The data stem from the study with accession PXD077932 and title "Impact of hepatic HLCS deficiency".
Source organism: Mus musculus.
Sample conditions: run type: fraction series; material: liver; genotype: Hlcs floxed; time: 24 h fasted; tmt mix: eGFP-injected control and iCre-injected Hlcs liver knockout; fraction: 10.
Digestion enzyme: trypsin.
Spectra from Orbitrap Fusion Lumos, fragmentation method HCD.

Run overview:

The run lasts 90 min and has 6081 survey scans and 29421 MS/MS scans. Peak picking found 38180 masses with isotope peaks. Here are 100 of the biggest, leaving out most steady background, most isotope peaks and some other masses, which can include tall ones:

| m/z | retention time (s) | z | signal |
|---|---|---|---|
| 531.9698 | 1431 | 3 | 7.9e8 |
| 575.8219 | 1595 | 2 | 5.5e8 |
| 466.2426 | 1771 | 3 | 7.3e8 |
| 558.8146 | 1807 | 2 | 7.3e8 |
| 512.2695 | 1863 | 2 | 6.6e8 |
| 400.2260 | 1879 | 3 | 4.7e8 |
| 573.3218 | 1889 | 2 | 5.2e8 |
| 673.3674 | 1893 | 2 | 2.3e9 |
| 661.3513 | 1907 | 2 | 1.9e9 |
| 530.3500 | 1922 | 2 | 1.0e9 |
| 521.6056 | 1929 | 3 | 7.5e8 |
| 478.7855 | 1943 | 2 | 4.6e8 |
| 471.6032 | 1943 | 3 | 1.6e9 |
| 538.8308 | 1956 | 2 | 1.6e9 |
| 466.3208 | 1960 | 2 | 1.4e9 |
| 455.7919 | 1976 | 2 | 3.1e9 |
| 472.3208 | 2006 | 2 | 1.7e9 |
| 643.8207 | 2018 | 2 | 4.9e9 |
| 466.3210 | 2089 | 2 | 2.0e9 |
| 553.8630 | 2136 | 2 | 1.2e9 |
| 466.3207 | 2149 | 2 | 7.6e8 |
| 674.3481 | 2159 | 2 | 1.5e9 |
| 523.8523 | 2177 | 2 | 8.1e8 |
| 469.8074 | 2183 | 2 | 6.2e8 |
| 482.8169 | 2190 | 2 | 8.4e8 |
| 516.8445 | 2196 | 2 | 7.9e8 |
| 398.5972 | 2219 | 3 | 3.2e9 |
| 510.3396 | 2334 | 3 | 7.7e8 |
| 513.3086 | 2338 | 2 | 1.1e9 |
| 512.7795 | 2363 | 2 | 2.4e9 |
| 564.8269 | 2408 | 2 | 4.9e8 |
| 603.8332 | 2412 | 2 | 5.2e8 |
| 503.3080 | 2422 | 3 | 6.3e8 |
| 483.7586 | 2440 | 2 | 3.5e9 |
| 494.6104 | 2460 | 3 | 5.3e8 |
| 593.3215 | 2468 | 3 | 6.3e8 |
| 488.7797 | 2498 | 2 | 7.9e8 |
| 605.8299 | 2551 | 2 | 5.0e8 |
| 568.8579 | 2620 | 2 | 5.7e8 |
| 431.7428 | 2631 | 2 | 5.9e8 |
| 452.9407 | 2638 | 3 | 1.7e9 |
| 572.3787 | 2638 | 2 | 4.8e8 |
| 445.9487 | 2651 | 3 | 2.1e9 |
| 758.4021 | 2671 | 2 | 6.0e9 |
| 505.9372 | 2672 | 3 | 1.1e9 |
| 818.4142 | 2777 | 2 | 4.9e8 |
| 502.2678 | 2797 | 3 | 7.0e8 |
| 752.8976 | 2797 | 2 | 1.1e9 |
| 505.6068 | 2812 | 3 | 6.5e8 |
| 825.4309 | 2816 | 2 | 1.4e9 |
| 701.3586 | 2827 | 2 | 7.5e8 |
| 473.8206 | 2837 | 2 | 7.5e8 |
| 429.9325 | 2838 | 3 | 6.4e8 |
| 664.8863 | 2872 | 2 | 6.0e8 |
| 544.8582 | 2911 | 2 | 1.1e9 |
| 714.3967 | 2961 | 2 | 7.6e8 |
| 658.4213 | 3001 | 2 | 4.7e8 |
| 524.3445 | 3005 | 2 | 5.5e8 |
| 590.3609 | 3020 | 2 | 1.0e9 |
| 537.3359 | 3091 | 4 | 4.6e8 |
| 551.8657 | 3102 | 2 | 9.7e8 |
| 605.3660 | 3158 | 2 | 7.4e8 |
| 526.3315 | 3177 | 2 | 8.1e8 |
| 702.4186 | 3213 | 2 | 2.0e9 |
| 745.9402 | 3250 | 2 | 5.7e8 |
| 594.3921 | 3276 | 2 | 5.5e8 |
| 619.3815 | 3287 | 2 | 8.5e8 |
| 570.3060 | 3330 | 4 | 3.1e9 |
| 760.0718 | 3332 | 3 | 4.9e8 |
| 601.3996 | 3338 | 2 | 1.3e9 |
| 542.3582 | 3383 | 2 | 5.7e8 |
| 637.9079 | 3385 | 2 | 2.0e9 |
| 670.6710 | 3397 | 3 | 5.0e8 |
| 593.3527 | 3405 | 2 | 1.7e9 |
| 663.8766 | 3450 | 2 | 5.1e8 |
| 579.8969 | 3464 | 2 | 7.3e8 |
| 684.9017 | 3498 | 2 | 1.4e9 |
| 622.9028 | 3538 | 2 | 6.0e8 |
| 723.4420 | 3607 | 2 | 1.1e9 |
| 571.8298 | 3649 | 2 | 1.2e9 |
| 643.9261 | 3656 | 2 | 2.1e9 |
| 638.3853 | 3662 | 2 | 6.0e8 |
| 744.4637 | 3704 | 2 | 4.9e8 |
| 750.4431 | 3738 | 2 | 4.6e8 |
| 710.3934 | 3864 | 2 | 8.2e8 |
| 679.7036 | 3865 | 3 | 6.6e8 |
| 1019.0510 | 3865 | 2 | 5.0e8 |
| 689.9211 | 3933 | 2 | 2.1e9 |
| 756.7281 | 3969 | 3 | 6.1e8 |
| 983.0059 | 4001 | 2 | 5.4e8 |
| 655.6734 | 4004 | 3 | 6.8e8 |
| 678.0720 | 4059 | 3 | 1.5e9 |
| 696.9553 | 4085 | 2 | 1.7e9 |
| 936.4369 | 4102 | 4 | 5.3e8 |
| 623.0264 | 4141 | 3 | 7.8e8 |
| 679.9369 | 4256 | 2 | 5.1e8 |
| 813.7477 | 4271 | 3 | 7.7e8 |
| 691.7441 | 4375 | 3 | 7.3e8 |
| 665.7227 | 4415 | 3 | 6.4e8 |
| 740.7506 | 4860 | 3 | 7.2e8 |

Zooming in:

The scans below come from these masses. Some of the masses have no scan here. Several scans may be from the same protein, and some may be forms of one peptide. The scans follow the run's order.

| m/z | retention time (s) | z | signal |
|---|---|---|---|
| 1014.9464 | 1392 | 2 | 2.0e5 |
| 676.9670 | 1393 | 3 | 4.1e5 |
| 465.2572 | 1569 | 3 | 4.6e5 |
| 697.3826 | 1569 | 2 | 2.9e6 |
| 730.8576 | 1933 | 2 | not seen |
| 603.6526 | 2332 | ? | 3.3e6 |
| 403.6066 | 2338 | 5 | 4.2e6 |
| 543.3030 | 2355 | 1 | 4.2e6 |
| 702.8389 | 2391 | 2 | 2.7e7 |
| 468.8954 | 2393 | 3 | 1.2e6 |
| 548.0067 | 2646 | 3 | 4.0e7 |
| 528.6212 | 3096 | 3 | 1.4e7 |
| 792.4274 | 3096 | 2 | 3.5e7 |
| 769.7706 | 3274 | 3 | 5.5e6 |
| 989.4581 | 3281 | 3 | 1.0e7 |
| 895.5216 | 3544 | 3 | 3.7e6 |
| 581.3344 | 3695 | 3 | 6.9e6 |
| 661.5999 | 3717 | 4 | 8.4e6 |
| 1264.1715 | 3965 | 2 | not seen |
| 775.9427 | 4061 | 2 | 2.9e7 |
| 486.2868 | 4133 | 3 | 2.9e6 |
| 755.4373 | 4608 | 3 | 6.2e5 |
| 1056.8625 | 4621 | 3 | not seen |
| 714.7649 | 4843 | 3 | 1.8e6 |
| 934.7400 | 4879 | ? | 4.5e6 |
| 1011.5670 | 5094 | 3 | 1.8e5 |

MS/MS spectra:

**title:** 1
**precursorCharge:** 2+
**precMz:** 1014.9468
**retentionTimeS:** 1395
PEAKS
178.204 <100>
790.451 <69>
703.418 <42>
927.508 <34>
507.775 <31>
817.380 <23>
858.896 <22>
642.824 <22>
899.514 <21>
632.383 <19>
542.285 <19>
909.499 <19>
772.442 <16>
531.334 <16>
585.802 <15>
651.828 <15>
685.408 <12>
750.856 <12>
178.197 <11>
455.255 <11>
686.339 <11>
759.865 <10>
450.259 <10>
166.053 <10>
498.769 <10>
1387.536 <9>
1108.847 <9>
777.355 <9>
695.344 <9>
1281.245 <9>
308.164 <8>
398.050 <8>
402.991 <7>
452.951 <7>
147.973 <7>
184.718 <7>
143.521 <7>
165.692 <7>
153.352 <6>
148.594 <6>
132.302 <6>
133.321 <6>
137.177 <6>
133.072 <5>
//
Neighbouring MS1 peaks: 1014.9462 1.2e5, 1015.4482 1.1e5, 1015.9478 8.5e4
Candidates, best first:
1) [+229.1629]-TLSTASHSSSNSEDTEM[+15.9949] - very high
Protein: Na(+)/H(+) exchange regulatory cofactor NHE-RF3 (Pdzk1, Q9JIL4)
Identified fragments:
y1 166.05
b8-H2O(2+) 498.77
b8(2+) 507.78
b3 531.33
b9-H2O(2+) 542.29
b10-H2O(2+) 585.80
b4 632.38
b11-H2O(2+) 642.82
b11(2+) 651.83
b5-H2O 685.41
b12-H2O(2+) 686.34
b12(2+) 695.34
b5 703.42
b13-H2O(2+) 750.86
b13(2+) 759.87
b6-H2O 772.44
b6 790.45
b14(2+) 817.38
b15-H2O(2+) 858.90
a7 899.51
b7-H2O 909.50
b7 927.51

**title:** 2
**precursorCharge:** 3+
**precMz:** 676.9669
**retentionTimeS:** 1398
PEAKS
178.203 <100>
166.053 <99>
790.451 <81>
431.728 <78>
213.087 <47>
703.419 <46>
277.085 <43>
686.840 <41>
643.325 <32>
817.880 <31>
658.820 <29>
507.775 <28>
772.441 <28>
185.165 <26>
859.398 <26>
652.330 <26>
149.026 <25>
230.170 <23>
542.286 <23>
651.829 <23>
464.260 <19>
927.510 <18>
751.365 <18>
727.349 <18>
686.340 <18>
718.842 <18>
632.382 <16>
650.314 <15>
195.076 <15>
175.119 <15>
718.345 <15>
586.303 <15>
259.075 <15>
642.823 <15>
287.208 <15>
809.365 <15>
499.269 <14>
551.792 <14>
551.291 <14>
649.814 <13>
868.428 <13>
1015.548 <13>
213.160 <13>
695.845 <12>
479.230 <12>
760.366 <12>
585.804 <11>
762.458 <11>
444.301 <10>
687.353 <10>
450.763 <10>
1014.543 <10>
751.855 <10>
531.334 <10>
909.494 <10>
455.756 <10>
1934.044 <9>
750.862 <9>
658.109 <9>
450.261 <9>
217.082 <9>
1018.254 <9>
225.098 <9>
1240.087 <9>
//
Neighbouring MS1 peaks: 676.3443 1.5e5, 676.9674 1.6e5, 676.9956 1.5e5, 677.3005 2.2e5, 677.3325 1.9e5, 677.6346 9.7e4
Same neutral mass as scan 1, in a different charge state and at about the same time. The peaks in common include that scan's b3, b4, b5, b6, b7, b8(2+), b11(2+) and y1.
Candidates, best first:
1) [+229.1629]-TLSTASHSSSNSEDTEM[+15.9949] - very high
Protein: Na(+)/H(+) exchange regulatory cofactor NHE-RF3 (Pdzk1, Q9JIL4)
Identified fragments:
y1 166.05
internal SE 217.08
internal SH 225.10
whole tag 230.17
y2-H2O 277.09
b2 444.30
b7(2+) 464.26
b8(2+) 507.78
b3 531.33
b9-H2O(2+) 542.29
b9(2+) 551.29
b9(2+)+i 551.79
b10-H2O(2+) 585.80
b10-H2O(2+)+i 586.30
b4 632.38
b11-H2O(2+) 642.82
b11(2+) 651.83
b11(2+)+i 652.33
b12-H2O(2+) 686.34
b5 703.42
b13-H2O(2+) 750.86
a6 762.46
b6-H2O 772.44
b6 790.45
b7-H2O 909.49
b7 927.51
b8 1014.54

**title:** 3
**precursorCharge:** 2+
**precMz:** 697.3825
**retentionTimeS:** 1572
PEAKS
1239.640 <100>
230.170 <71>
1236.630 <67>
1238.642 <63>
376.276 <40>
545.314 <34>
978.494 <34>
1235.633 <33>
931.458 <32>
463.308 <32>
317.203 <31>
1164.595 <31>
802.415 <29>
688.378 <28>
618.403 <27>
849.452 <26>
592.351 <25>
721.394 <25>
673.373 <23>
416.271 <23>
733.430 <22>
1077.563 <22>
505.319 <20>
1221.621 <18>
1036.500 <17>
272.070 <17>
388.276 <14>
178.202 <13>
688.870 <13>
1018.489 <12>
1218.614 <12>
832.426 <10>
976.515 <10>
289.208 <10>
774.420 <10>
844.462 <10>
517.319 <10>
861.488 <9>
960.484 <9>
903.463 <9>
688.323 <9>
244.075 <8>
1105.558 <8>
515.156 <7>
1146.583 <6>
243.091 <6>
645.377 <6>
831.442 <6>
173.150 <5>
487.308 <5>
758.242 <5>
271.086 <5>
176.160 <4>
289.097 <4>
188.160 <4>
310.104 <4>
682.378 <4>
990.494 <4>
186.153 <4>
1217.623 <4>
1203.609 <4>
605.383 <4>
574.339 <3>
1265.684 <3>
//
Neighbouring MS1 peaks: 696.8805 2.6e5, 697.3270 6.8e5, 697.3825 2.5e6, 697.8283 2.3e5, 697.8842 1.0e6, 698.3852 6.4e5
Candidates, best first:
1) [+229.1629]-SVEQEESK[+229.1629] - very high
Protein: Kinectin (Ktn1, Q61595)
Identified fragments:
whole tag 230.17
a1 289.21
b1 317.20
y1 376.28
a2 388.28
b2 416.27
y2 463.31
a3 517.32
b3 545.31
y3-H2O 574.34
y3 592.35
a4 645.38
b4 673.37
precursor-H2O(2+) 688.38
precursor-NH3(2+) 688.87
y4 721.39
a5 774.42
b5 802.42
y5-H2O 831.44
y5-NH3 832.43
y5 849.45
a6 903.46
b6 931.46
y6-H2O 960.48
y6 978.49
a7 990.49
b7 1018.49
y7 1077.56

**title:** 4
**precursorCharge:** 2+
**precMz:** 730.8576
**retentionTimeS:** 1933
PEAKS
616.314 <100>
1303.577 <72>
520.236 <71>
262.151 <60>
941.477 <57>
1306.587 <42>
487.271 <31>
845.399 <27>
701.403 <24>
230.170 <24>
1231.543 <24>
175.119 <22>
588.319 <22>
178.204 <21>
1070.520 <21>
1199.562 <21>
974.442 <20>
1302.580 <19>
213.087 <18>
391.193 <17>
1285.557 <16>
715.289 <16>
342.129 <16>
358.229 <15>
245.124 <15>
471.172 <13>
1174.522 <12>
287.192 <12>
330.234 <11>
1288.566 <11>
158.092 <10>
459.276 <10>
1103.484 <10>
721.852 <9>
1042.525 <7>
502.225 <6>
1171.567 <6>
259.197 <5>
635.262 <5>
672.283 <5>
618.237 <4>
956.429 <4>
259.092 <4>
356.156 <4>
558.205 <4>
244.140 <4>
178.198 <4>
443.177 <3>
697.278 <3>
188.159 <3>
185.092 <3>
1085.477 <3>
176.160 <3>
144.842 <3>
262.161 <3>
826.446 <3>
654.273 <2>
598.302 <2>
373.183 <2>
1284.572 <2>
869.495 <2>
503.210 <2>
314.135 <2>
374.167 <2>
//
Candidates, best first:
1) [+229.1629]-GAEELPDEESR - very high
Protein: Coiled-coil domain-containing protein 93 (Ccdc93, Q7TQK5)
Identified fragments:
y1-NH3 158.09
y1 175.12
internal PD-CO 185.09
internal PD 213.09
whole tag 230.17
y2-H2O 244.14
y2-NH3 245.12
internal EE 259.09
a1 259.20
y2 262.15
b1 287.19
a2 330.23
internal PDE 342.13
b2 358.23
y3-H2O 373.18
y3-NH3 374.17
y3 391.19
a3 459.28
internal PDEE 471.17
b3 487.27
y4-H2O 502.23
y4-NH3 503.21
y4 520.24
internal PDEES 558.21
a4 588.32
b4-H2O 598.30
b4 616.31
y5-NH3 618.24
y5 635.26
y6-NH3 715.29
precursor-H2O(2+) 721.85
b6 826.45
y7 845.40
b7 941.48
y8-H2O 956.43
y8 974.44
a8 1042.53
b8 1070.52
y9-H2O 1085.48
y9 1103.48
a9 1171.57
y10 1174.52
b9 1199.56

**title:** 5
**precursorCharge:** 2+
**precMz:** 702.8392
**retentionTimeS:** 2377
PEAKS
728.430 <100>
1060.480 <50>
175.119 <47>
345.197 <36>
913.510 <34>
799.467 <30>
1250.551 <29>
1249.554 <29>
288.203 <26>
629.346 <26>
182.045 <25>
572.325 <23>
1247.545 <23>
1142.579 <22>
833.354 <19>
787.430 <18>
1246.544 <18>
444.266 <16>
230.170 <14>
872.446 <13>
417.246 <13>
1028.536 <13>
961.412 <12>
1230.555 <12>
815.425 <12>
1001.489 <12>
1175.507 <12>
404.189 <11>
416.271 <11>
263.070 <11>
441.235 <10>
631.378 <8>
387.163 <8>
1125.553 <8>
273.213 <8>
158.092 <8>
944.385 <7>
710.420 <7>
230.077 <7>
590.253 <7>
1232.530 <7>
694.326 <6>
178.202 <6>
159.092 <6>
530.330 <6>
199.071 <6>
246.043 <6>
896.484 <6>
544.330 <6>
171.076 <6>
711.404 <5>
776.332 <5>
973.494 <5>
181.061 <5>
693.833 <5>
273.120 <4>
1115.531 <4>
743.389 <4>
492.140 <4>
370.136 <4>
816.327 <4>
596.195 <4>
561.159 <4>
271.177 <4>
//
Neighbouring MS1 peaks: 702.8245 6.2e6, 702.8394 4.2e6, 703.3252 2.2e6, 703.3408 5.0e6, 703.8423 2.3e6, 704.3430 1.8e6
Candidates, best first:
1) [+229.1629]-DVQGWGENDR - very high
Protein: Serine/threonine-protein phosphatase PP1-alpha catalytic subunit (Ppp1ca, P62137) (or a close relative)
Identified fragments:
y1-NH3 158.09
Imm-W 159.09
y1 175.12
internal ND 230.08
whole tag 230.17
y2-NH3 273.12
b1 345.20
y3-NH3 387.16
y3 404.19
a2 416.27
b2 444.27
a3 544.33
b3 572.33
y5 590.25
b4 629.35
precursor-H2O(2+) 693.83
precursor-NH3(2+) 694.33
y6 776.33
a5 787.43
b5 815.43
y7-NH3 816.33
y7 833.35
b6 872.45
y8-NH3 944.39
y8 961.41
a7 973.49
b7 1001.49
y9 1060.48
b8 1115.53
b9 1230.56

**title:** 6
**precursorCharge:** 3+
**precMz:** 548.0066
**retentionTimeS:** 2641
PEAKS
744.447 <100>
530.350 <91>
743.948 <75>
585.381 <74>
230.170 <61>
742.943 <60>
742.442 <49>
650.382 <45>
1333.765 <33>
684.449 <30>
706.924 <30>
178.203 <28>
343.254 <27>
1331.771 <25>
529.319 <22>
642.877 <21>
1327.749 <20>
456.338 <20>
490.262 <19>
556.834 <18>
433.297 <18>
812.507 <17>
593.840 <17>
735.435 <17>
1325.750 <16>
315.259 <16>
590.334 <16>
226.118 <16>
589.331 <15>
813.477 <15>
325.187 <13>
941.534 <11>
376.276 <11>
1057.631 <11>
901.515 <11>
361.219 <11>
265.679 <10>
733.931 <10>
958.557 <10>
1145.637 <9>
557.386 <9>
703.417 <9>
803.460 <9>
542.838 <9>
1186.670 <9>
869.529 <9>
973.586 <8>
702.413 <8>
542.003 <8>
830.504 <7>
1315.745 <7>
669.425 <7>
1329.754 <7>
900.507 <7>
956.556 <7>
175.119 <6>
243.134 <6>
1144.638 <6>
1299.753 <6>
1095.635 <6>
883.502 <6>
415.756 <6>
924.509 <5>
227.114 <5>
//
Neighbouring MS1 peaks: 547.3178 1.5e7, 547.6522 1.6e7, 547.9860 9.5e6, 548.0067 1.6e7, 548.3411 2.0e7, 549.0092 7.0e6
Candidates, best first:
1) [+229.1629]-LLEVQGSRPGK[+229.1629] - very high
Protein: Serine/threonine-protein phosphatase PP1-alpha catalytic subunit (Ppp1ca, P62137)
Identified fragments:
whole tag 230.17
internal LE 243.13
y3(2+) 265.68
a1 315.26
b1 343.25
y1 376.28
y6(2+) 415.76
y2 433.30
b2 456.34
y8(2+) 529.32
y3 530.35
precursor-H2O(3+) 542.00
b8(2+) 556.83
a3 557.39
b3 585.38
y9(2+) 593.84
y10(2+) 650.38
y4-NH3 669.43
b4 684.45
b5 812.51
y6-NH3 813.48
y6 830.50
b6 869.53
y7-NH3 941.53
b7 956.56
y7 958.56
y8 1057.63
b8-NH3 1095.64
y9 1186.67
y10 1299.75

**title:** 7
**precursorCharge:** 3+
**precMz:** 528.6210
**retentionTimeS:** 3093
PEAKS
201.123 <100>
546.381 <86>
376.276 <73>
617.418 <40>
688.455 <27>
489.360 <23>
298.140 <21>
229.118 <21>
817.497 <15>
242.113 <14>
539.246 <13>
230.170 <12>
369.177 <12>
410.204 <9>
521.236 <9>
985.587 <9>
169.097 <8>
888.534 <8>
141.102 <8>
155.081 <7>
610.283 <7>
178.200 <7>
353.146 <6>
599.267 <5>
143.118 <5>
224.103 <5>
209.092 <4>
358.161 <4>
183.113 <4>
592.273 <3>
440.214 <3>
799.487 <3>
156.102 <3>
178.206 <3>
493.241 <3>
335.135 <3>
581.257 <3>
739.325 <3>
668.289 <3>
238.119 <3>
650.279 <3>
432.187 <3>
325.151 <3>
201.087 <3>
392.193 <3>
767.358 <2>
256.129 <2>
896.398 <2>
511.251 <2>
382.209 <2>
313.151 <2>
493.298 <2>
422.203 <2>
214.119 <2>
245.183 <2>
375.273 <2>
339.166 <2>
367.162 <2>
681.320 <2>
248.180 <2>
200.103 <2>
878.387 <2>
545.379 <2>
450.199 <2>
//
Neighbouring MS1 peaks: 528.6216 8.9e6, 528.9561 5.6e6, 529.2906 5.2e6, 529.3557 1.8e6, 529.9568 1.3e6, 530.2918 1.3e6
Candidates, best first:
1) DIEPGSPAEAAGLK[+229.1629] - very high
Protein: Na(+)/H(+) exchange regulatory cofactor NHE-RF3 (Pdzk1, Q9JIL4)
Identified fragments:
internal PA-CO 141.10
internal PG 155.08
internal PA 169.10
internal AAG 200.10
internal AE 201.09
a2 201.12
internal PGS-H2O 224.10
b2 229.12
whole tag 230.17
internal SPA-H2O 238.12
internal PGS 242.11
y2(2+) 245.18
internal SPA 256.13
internal PAE 298.14
internal GSPA 313.15
internal PGSP 339.17
b3 358.16
internal PAEA 369.18
y1 376.28
internal PGSPA 410.20
internal PAEAA 440.21
y2 489.36
y8(2+) 493.30
internal PGSPAE 539.25
y3 546.38
b6-H2O 581.26
b6 599.27
y4 617.42
y5 688.46
b8 767.36
y6-H2O 799.49
y6 817.50
b9-H2O 878.39
y7 888.53
b9 896.40
y8 985.59

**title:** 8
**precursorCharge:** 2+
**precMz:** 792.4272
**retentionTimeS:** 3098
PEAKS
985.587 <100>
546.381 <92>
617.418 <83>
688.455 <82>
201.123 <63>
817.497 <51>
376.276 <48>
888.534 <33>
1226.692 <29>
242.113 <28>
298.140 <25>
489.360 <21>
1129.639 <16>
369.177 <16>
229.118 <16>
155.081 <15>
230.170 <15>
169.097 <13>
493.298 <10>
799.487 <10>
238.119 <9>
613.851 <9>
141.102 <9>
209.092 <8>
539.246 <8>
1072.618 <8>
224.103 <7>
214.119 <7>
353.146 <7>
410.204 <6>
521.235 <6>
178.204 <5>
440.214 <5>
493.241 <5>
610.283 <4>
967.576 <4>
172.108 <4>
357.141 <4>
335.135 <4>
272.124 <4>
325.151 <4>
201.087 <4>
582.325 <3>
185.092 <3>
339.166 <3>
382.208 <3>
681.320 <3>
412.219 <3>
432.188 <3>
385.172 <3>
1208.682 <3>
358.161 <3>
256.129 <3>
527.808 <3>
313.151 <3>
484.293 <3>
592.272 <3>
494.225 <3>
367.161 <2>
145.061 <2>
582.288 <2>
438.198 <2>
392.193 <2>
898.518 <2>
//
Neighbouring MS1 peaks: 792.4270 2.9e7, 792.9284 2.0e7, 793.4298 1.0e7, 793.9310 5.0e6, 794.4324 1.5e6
The same neutral mass as scan 7, at another charge and at about the same time. Shared peaks include scan 7's y2, y3, y4, y5, y6, y7, y8 and y8(2+).
Candidates, best first:
1) DIEPGSPAEAAGLK[+229.1629] - very high
Protein: Na(+)/H(+) exchange regulatory cofactor NHE-RF3 (Pdzk1, Q9JIL4)
Identified fragments:
internal PA-CO 141.10
internal GS 145.06
internal PG 155.08
internal PA 169.10
internal SP 185.09
internal AE 201.09
a2 201.12
internal PGS-H2O 224.10
b2 229.12
whole tag 230.17
internal SPA-H2O 238.12
internal PGS 242.11
internal SPA 256.13
internal AEA 272.12
internal PAE 298.14
internal GSPA 313.15
internal PGSP 339.17
b3 358.16
internal PAEA 369.18
y1 376.28
internal SPAE 385.17
internal PGSPA 410.20
internal PAEAA 440.21
y8-H2O(2+) 484.29
y2 489.36
y8(2+) 493.30
b5-H2O 494.23
y9-H2O(2+) 527.81
internal PGSPAE 539.25
y3 546.38
y11(2+) 613.85
y4 617.42
y5 688.46
y6-H2O 799.49
y6 817.50
y7 888.53
y8-H2O 967.58
y8 985.59
y9 1072.62
y10 1129.64
y11-H2O 1208.68
y11 1226.69

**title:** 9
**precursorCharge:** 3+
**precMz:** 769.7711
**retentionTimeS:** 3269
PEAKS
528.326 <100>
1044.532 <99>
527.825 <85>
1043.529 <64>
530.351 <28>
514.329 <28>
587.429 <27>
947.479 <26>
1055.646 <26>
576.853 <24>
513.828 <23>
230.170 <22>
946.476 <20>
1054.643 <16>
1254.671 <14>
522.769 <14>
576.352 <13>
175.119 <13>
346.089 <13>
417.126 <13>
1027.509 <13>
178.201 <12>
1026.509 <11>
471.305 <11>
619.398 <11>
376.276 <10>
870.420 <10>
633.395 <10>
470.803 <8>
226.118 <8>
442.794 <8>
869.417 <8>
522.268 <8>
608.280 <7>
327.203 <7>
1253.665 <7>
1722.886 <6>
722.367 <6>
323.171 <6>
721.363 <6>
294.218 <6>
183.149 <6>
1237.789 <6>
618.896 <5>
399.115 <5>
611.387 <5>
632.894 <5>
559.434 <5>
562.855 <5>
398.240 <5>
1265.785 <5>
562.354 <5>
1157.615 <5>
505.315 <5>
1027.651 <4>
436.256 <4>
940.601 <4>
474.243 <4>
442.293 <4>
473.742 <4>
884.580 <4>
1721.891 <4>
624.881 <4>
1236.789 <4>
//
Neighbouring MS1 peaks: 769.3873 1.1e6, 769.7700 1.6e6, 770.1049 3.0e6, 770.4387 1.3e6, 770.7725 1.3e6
Candidates, best first:
1) [+229.1629]-K[+229.1629]PAQGNPLPPQIFNGDR - very high
Protein: SH3 domain-binding glutamic acid-rich-like protein 2 (Sh3bgrl2, Q8BG73)
Identified fragments:
y1 175.12
whole tag 230.17
b1(2+) 294.22
internal PPQ 323.17
internal LPPQ 436.26
b4(2+) 442.29
b5(2+) 470.80
y8(2+) 473.74
y8(2+)+i 474.24
y9(2+) 522.27
b6(2+) 527.83
b6(2+)+i 528.33
a1 559.43
b7(2+) 576.35
b1 587.43
y5 608.28
b8(2+) 632.89
y6 721.36
b5 940.60
y8 946.48
y9-NH3 1026.51
y9-NH3+i 1027.51
y9 1043.53
b6 1054.64
y11 1253.67

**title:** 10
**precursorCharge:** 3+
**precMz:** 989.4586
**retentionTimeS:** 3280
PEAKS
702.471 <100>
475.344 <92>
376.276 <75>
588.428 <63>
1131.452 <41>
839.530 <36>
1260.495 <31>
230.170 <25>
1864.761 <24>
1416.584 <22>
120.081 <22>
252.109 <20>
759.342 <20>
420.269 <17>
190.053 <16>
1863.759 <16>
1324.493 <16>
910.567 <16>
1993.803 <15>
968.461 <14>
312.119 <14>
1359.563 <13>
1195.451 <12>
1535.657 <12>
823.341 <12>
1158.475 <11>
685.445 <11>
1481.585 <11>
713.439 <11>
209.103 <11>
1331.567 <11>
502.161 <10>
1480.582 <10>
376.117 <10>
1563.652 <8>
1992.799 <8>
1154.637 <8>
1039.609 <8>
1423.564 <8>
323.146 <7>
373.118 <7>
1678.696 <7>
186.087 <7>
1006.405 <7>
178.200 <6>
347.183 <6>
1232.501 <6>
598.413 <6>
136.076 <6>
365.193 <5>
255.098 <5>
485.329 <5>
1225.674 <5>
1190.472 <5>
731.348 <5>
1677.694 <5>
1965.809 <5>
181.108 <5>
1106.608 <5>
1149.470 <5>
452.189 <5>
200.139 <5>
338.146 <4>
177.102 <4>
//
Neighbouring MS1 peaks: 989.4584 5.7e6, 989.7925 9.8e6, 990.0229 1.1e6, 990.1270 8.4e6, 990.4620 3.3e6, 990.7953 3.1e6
Candidates, best first:
1) [+42.0106]-M[+15.9949]EGYQRPC[+57.0215]DEVGFNADEAHNIVK[+229.1629] - very high
Protein: Dynein light chain Tctex-type 3 (Dynlt3, P56387)
Identified fragments:
Imm-F 120.08
Imm-Y 136.08
internal AH-CO 181.11
internal NA 186.09
b1 190.05
internal AH 209.10
whole tag 230.17
internal HN 252.11
b2-CH4SO 255.10
b3-CH4SO 312.12
internal AHN 323.15
internal EAH 338.15
internal HNI 365.19
internal PC[+57.0215]D 373.12
b3 376.12
y1 376.28
y5(2+) 420.27
b7-NH3(2+) 452.19
y2 475.34
internal PC[+57.0215]DE 502.16
y3 588.43
y4-NH3 685.45
y4 702.47
b6-CH4SO 759.34
b6 823.34
y5 839.53
y6 910.57
y7 1039.61
b9-CH4SO 1131.45
y8 1154.64
b9 1195.45
y9 1225.67
b10-CH4SO 1260.50
b10 1324.49
b11-CH4SO 1359.56
b12-CH4SO 1416.58
b11 1423.56
b12 1480.58
b12+i 1481.59
b13-CH4SO 1563.65
b14-CH4SO 1677.69
b14-CH4SO+i 1678.70
b16-CH4SO 1863.76
b16-CH4SO+i 1864.76
b17-CH4SO 1992.80
b17-CH4SO+i 1993.80

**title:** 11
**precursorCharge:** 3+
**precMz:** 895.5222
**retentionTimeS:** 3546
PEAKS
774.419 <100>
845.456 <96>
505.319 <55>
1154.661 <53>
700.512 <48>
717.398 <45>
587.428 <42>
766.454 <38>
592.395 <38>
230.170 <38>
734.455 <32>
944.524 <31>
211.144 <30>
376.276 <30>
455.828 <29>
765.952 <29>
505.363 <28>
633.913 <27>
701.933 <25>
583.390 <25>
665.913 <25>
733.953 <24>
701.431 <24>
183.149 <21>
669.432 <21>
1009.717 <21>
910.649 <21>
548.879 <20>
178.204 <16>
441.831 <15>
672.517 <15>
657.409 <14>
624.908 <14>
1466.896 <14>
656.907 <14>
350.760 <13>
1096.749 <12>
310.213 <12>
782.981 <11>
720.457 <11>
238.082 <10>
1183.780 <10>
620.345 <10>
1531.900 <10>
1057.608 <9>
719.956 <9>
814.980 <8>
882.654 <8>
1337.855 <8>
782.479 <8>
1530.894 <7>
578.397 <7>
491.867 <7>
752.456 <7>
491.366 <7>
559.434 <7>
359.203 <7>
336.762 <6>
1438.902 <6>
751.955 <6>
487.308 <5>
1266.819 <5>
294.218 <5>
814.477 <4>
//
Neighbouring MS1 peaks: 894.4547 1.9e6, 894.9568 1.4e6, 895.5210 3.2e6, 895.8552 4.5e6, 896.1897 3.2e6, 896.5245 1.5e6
Candidates, best first:
1) [+229.1629]-K[+229.1629]IPIVSSM[+15.9949]AEPLVAGPDEK[+229.1629] - very high
Protein: Na(+)/H(+) exchange regulatory cofactor NHE-RF3 (Pdzk1, Q9JIL4)
Identified fragments:
internal IP-CO 183.15
internal IP 211.14
whole tag 230.17
b1(2+) 294.22
internal PIV 310.21
b2(2+) 350.76
y4(2+) 359.20
y1 376.28
b4(2+) 455.83
y2-H2O 487.31
y2 505.32
b5(2+) 505.36
b6(2+) 548.88
a1 559.43
b7-H2O(2+) 583.39
b1 587.43
b7(2+) 592.40
y3 620.35
b8-H2O(2+) 656.91
b8-H2O(2+)+i 657.41
b8(2+) 665.91
a2 672.52
b2 700.51
b9(2+) 701.43
b9(2+)+i 701.93
y4 717.40
b10(2+) 765.95
b10(2+)+i 766.45
y5 774.42
b11(2+) 814.48
b11(2+)+i 814.98
y6 845.46
a4 882.65
b4 910.65
y7 944.52
b5 1009.72
y8 1057.61
b6 1096.75
y9 1154.66
b7 1183.78
b8-CH4SO 1266.82
b9-CH4SO 1337.86
b10-CH4SO 1466.90
b10 1530.89
b10+i 1531.90

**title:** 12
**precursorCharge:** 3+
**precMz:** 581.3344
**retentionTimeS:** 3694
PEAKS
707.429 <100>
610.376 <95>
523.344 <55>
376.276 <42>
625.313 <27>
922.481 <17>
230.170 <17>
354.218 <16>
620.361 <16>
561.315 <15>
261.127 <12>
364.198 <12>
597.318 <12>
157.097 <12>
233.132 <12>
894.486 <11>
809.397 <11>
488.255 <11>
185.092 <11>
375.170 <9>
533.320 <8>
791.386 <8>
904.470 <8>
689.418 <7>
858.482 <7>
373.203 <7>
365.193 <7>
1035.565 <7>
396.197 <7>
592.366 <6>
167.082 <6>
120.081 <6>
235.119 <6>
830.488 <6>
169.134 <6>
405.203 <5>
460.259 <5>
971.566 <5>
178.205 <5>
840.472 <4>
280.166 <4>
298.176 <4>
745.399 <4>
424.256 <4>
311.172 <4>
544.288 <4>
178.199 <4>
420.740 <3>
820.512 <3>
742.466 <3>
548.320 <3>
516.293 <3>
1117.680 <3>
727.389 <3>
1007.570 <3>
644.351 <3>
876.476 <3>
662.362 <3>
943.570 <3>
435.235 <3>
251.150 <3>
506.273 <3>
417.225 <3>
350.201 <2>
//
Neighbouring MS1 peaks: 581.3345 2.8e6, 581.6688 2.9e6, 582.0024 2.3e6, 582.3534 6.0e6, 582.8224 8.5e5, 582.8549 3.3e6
Candidates, best first:
1) M[+15.9949]LNIHPSLLPSFK[+229.1629] - very high
Protein: Trifunctional purine biosynthetic protein adenosine-3 (Gart, Q64737)
Identified fragments:
Imm-F 120.08
internal PS-CO 157.10
internal PS-H2O 167.08
internal PS 185.09
whole tag 230.17
a2 233.13
internal HP 235.12
internal IH 251.15
b2 261.13
internal PSL-H2O 280.17
internal PSL 298.18
b3-CH4SO 311.17
y4(2+) 354.22
internal NIH 365.19
b3 375.17
y1 376.28
b7-H2O(2+) 396.20
b7(2+) 405.20
b4-CH4SO 424.26
internal IHPS 435.24
a4 460.26
b4 488.26
y2 523.34
b5-CH4SO 561.32
y3-H2O 592.37
a5 597.32
y3 610.38
b5 625.31
y4-H2O 689.42
y4 707.43
b7-CH4SO 745.40
b7-H2O 791.39
b7 809.40
y5 820.51
b8-CH4SO 858.48
a8 894.49
b8-H2O 904.47
b8 922.48
b9-CH4SO 971.57
a9 1007.57
b9 1035.57
y8 1117.68

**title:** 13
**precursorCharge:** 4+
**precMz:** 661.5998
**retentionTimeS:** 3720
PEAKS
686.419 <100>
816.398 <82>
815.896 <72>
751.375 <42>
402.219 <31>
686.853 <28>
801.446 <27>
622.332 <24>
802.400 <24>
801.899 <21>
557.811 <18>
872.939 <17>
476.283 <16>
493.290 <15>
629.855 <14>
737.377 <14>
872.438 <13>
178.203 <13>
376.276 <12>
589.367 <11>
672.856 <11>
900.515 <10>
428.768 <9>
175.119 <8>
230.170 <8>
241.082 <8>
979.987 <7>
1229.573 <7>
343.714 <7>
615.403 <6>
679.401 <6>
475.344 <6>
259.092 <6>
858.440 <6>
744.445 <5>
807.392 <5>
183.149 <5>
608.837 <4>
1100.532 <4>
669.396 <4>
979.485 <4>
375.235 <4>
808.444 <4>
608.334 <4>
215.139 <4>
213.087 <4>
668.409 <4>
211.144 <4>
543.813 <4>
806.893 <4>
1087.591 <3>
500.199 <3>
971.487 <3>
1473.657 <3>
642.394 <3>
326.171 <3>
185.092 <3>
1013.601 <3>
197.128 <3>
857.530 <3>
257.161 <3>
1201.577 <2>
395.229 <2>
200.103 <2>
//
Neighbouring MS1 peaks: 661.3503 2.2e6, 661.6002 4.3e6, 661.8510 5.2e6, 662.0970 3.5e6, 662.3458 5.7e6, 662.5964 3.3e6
Candidates, best first:
1) [+229.1629]-GDPK[+229.1629]EEEEEELVDPLTTVR - very high
Protein: Cytochrome b-c1 complex subunit 6, mitochondrial (Uqcrh, P99028)
Identified fragments:
y1 175.12
internal PL-CO 183.15
internal DP-CO 185.09
internal LT-H2O 197.13
internal PL 211.14
internal DP 213.09
internal LT 215.14
whole tag 230.17
internal EE-H2O 241.08
y2-NH3 257.16
internal EE 259.09
internal DPL 326.17
y6(2+) 343.71
y3 375.24
b2 402.22
b4(2+) 428.77
y4 476.28
b5(2+) 493.29
b6(2+) 557.81
y5 589.37
b7(2+) 622.33
y6-H2O 668.41
y6-NH3 669.40
y6 686.42
b8(2+) 686.85
b9(2+) 751.38
y7 801.45
b10-H2O(2+) 806.89
b10-H2O(2+)+i 807.39
b10(2+) 815.90
b10(2+)+i 816.40
b11(2+) 872.44
b11(2+)+i 872.94
y8 900.52
internal PK[+229.1629]EEEE 971.49
b13(2+) 979.49
b13(2+)+i 979.99
y9 1013.60

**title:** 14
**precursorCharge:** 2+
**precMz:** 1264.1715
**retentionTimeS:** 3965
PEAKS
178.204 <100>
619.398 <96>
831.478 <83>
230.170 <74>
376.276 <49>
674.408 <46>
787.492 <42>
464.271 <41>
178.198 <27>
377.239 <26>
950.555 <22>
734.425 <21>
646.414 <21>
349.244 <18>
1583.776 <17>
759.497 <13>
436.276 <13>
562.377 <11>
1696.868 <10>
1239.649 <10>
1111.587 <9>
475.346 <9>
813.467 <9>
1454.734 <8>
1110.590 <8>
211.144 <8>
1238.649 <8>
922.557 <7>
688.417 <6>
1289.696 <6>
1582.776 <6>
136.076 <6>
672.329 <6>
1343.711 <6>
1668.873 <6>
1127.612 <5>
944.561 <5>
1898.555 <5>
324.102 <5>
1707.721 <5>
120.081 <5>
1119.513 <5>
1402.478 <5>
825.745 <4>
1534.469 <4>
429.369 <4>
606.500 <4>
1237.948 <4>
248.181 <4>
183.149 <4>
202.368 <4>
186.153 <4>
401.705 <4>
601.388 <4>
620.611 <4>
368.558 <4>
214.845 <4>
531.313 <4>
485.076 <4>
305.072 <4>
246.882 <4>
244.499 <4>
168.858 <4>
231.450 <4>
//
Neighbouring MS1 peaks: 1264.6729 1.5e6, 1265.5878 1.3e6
Candidates, best first:
1) [+229.1629]-FSPLLYC[+57.0215]QSQELPN[+0.9840]GSVK[+229.1629] at M+1 - high
Protein: Na(+)/H(+) exchange regulatory cofactor NHE-RF3 (Pdzk1, Q9JIL4)
Identified fragments:
Imm-F 120.08
Imm-Y 136.08
internal PL-CO 183.15
internal PL 211.14
whole tag 230.17
internal YC[+57.0215] 324.10
a1 349.24
y1 376.28
b1 377.24
a2 436.28
b2 464.27
y2 475.35
y3 562.38
y4-H2O 601.39
y4 619.40
a4 646.41
b4 674.41
y5 734.43
a5 759.50
b5 787.49
y6-H2O 813.47
y6 831.48
a6 922.56
y7 944.56
b6 950.56
b7 1110.59
b7+i 1111.59
b8 1238.65
b8+i 1239.65
b11 1582.78
b11+i 1583.78

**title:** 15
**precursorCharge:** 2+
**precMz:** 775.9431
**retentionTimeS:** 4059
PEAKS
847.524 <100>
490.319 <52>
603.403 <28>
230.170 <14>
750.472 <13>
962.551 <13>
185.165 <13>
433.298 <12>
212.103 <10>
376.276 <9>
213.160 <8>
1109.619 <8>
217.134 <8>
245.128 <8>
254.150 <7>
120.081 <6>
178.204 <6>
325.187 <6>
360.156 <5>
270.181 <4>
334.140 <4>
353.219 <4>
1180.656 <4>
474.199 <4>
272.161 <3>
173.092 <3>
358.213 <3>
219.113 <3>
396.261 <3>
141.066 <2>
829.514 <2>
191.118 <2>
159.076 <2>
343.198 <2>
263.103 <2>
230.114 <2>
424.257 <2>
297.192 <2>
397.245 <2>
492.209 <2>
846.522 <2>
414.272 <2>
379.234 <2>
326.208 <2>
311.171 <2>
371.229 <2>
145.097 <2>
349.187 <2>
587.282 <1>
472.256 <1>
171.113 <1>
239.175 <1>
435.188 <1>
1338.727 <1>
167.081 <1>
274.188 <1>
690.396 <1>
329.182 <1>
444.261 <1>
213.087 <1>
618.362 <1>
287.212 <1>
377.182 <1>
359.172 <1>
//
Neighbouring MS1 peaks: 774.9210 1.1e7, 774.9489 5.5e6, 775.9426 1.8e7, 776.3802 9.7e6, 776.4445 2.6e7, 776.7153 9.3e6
Candidates, best first:
1) VLGTAFDPFLGGK[+229.1629] - very high
Protein: Heat shock protein 105 kDa (Hsph1, Q61699)
Identified fragments:
Imm-F 120.08
internal GT-H2O 141.07
internal TA-CO 145.10
internal GT 159.08
internal LG 171.11
internal TA 173.09
a2 185.17
internal AF-CO 191.12
internal GTA-H2O 212.10
internal DP 213.09
b2 213.16
internal PF-CO 217.13
internal AF 219.11
internal GTA 230.11
whole tag 230.17
internal PF 245.13
internal LGT-H2O 254.15
internal FD 263.10
b3 270.18
internal LGT 272.16
internal AFD 334.14
internal LGTA 343.20
b4-H2O 353.22
internal PFL 358.21
internal FDP 360.16
b4 371.23
y1 376.28
internal GTAF 377.18
b5-H2O 424.26
y2 433.30
internal TAFD 435.19
internal PFLGG 472.26
y3 490.32
y4 603.40
y5 750.47
y6 847.52
y7 962.55
y8 1109.62
y9 1180.66
y11 1338.73

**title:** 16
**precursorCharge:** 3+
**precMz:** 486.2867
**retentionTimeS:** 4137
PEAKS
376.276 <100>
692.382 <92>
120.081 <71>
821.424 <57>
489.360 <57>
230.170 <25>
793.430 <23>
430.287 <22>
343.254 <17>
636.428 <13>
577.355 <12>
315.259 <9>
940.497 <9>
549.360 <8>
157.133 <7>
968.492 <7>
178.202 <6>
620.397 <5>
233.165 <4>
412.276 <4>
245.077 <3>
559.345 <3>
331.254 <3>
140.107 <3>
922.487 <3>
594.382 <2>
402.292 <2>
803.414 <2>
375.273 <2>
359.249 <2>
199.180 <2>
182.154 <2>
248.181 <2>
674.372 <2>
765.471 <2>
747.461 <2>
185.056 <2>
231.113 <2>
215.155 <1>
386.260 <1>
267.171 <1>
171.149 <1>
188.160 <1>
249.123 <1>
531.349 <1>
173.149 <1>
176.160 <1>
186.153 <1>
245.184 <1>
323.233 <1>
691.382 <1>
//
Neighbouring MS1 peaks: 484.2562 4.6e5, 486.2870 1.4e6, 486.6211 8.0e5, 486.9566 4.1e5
Candidates, best first:
1) [+229.1629]-ISFDEFIK[+229.1629] - very high
Protein: Plastin-2 (Lcp1, Q61233)
Identified fragments:
Imm-F 120.08
whole tag 230.17
internal DE 245.08
y2(2+) 245.18
a1 315.26
b1 343.25
y1-NH3 359.25
y1 376.28
a2 402.29
b2-H2O 412.28
b2 430.29
y2 489.36
a3 549.36
b3-H2O 559.35
b3 577.36
y3 636.43
b4-H2O 674.37
b4 692.38
y4-H2O 747.46
y4 765.47
a5 793.43
b5-H2O 803.41
b5 821.42
a6 940.50
b6 968.49

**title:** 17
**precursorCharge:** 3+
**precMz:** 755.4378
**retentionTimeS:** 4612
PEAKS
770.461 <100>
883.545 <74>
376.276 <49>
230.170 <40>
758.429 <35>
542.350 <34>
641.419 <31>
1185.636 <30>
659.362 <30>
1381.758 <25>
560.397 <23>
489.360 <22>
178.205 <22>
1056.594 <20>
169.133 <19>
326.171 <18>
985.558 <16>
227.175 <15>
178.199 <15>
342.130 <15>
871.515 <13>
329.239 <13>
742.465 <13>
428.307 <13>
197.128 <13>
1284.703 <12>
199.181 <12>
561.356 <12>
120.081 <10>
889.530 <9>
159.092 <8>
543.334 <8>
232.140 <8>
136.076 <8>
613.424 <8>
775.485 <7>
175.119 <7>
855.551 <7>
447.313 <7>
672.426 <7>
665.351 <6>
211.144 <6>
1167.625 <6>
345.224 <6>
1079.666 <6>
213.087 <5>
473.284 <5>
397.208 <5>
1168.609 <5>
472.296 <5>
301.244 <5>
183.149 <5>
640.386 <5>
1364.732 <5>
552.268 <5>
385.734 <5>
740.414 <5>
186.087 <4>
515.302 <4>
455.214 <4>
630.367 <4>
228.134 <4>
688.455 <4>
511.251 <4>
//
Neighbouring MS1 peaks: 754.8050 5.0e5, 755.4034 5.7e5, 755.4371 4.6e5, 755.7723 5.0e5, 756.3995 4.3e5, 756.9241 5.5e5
Candidates, best first:
1) [+229.1629]-VVNVELPVEANLVWQLGR - very high
Protein: Heat shock protein 105 kDa (Hsph1, Q61699)
Identified fragments:
Imm-W 159.09
internal PV-CO 169.13
y1 175.12
internal LP-CO 183.15
internal AN 186.09
internal PV 197.13
internal LP 211.14
internal NL 228.13
whole tag 230.17
y2 232.14
a1 301.24
internal PVE 326.17
b1 329.24
y3 345.22
internal PVEA 397.21
b2 428.31
y4 473.28
internal PVEAN 511.25
b3 542.35
a4 613.42
b4 641.42
y5 659.36
a5 742.47
y6 758.43
b5 770.46
a6 855.55
y7 871.52
b6 883.55
y8 985.56
y9 1056.59
b8 1079.67
y10-H2O 1167.63
y10-NH3 1168.61
y10 1185.64
y11 1284.70
y12-NH3 1364.73
y12 1381.76

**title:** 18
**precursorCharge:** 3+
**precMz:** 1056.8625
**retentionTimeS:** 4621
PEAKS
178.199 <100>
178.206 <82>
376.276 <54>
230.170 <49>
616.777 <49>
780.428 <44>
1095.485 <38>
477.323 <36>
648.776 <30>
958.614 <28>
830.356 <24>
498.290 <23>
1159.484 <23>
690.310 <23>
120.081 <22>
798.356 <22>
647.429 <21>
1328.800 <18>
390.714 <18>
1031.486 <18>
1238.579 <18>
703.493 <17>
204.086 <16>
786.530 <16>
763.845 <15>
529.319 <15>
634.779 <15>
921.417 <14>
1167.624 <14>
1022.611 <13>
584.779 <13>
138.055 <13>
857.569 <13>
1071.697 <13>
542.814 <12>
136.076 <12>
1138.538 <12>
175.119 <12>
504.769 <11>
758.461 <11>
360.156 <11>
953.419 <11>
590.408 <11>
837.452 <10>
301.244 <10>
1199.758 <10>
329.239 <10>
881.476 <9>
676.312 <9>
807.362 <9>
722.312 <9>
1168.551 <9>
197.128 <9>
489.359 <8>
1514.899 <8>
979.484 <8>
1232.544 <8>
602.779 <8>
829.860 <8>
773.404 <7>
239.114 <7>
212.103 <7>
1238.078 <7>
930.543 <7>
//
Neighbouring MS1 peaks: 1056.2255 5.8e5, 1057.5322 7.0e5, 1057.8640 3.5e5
Candidates, best first:
1) [+229.1629]-VMYM[+31.9898]DEEHFFSVEQITAM[+15.9949]LLTK[+229.1629] - very low
2) [+229.1629]-VM[+31.9898]YMDEEHFFSVEQITAM[+15.9949]LLTK[+229.1629] - very low
Positional isomers that this scan does not fully resolve.
Protein: Heat shock protein 105 kDa (Hsph1, Q61699), if the peptide is right
Identified fragments for the first candidate:
Imm-F 120.08
Imm-Y 136.08
whole tag 230.17
a1 301.24
b1 329.24
y1 376.28
y2 477.32
y3 590.41
b8(2+) 648.78
y4 703.49
b9(2+) 722.31
y5-CH4SO 786.53
b11-H2O(2+) 830.36
y6-CH4SO 857.57
b13(2+) 953.42
y7-CH4SO 958.61
y7 1022.61
y8-CH4SO 1071.70
b7 1159.48
y9-CH4SO 1199.76
y10-CH4SO 1328.80
y12-CH4SO 1514.90

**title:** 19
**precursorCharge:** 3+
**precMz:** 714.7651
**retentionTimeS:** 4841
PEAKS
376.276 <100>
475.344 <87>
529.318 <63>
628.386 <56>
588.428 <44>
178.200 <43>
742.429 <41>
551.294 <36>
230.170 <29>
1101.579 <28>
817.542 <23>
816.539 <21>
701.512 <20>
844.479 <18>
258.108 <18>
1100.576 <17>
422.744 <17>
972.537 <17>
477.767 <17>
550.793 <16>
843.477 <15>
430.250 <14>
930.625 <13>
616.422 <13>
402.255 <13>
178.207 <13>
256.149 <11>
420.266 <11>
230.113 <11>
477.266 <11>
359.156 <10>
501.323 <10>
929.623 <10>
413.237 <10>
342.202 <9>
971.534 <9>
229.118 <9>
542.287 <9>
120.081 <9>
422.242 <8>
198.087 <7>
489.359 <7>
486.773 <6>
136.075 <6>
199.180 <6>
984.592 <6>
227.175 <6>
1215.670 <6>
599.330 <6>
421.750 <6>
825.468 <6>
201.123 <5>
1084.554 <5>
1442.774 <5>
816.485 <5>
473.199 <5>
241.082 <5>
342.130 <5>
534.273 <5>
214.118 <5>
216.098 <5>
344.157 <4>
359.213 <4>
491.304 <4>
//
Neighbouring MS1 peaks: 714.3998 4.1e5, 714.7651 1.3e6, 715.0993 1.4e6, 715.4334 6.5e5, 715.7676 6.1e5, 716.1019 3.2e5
Candidates, best first:
1) [+229.1629]-EAVVNTQELLDLLVK[+229.1629] - very high
Protein: Pre-mRNA-processing-splicing factor 8 (Prpf8, Q99PV0)
Identified fragments:
internal NT-H2O 198.09
internal LL-CO 199.18
internal LD-CO 201.12
internal VN 214.12
internal NT 216.10
internal LL 227.18
internal LD 229.12
internal TQ 230.11
whole tag 230.17
internal QE 258.11
internal LLD 342.20
internal NTQ 344.16
internal TQE 359.16
b1 359.21
y1 376.28
a2 402.26
b2 430.25
internal NTQE 473.20
y2 475.34
a3 501.32
b3 529.32
y3 588.43
b4 628.39
y4 701.51
b5 742.43
y5 816.54
b6-H2O 825.47
b6 843.48
y6 929.62
b7 971.53
b8 1100.58

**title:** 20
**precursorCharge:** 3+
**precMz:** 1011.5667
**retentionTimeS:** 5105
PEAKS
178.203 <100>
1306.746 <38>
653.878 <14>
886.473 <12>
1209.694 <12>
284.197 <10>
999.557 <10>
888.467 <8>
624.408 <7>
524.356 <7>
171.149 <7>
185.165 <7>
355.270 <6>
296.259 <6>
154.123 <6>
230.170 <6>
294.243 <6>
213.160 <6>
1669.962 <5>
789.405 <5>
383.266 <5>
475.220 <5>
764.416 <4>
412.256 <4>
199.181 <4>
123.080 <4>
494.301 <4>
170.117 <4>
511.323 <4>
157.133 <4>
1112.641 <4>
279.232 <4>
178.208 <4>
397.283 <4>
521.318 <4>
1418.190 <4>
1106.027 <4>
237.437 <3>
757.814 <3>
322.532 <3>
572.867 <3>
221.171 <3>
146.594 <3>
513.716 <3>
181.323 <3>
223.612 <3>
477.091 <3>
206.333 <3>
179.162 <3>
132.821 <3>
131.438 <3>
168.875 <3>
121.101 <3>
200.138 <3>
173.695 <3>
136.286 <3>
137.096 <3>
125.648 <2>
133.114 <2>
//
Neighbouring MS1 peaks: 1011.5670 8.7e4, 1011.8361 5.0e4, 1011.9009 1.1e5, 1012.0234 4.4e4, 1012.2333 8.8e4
Candidates, best first: not identified

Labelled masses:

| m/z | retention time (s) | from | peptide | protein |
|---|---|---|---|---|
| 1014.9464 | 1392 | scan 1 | [+229.1629]-TLSTASHSSSNSEDTEM[+15.9949] | Pdzk1 |
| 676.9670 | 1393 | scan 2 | [+229.1629]-TLSTASHSSSNSEDTEM[+15.9949] | Pdzk1 |
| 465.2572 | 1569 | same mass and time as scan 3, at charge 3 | [+229.1629]-SVEQEESK[+229.1629] | Ktn1 |
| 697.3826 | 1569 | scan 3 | [+229.1629]-SVEQEESK[+229.1629] | Ktn1 |
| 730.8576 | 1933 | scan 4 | [+229.1629]-GAEELPDEESR | Ccdc93 |
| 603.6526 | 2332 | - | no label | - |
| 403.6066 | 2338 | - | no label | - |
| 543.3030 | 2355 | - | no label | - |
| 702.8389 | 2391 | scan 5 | [+229.1629]-DVQGWGENDR | Ppp1ca (or a close relative) |
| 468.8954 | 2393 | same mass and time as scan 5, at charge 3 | [+229.1629]-DVQGWGENDR | Ppp1ca (or a close relative) |
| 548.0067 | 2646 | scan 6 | [+229.1629]-LLEVQGSRPGK[+229.1629] | Ppp1ca |
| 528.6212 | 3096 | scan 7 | DIEPGSPAEAAGLK[+229.1629] | Pdzk1 |
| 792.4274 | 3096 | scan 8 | DIEPGSPAEAAGLK[+229.1629] | Pdzk1 |
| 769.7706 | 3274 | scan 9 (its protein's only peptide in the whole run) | [+229.1629]-K[+229.1629]PAQGNPLPPQIFNGDR | Sh3bgrl2 (rests on one peptide) |
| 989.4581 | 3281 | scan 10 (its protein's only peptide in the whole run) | [+42.0106]-M[+15.9949]EGYQRPC[+57.0215]DEVGFNADEAHNIVK[+229.1629] | Dynlt3 (rests on one peptide) |
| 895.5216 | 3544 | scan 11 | [+229.1629]-K[+229.1629]IPIVSSM[+15.9949]AEPLVAGPDEK[+229.1629] | Pdzk1 |
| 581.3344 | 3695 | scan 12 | M[+15.9949]LNIHPSLLPSFK[+229.1629] | Gart |
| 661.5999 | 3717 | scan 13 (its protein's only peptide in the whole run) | [+229.1629]-GDPK[+229.1629]EEEEEELVDPLTTVR | Uqcrh (rests on one peptide) |
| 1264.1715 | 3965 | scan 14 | [+229.1629]-FSPLLYC[+57.0215]QSQELPN[+0.9840]GSVK[+229.1629] at M+1 | Pdzk1 |
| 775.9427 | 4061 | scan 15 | VLGTAFDPFLGGK[+229.1629] | Hsph1 |
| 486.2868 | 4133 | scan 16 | [+229.1629]-ISFDEFIK[+229.1629] | Lcp1 |
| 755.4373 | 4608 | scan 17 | [+229.1629]-VVNVELPVEANLVWQLGR | Hsph1 |
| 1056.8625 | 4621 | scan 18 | [+229.1629]-VMYM[+31.9898]DEEHFFSVEQITAM[+15.9949]LLTK[+229.1629] (only a guess) | Hsph1, if the peptide is right |
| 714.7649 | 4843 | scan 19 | [+229.1629]-EAVVNTQELLDLLVK[+229.1629] | Prpf8 |
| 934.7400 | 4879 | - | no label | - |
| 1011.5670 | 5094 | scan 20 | no label | - |

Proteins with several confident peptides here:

- Scans 1, 2, 7, 8, 11 and 14: 4 peptides of Na(+)/H(+) exchange regulatory cofactor NHE-RF3 (Pdzk1, Q9JIL4). These scans cover residues 270-283, 333-350, 467-485 and 503-519 of its 519 residues.
- Scans 5 and 6: 2 peptides of Serine/threonine-protein phosphatase PP1-alpha catalytic subunit (Ppp1ca, P62137). These scans cover residues 16-26 and 212-221 of its 330 residues. 1 of the peptides could also come from a close relative.
- Scans 15 and 17: 2 peptides of Heat shock protein 105 kDa (Hsph1, Q61699). These scans cover residues 222-234 and 592-609 of its 858 residues. Scan 18 may belong here too.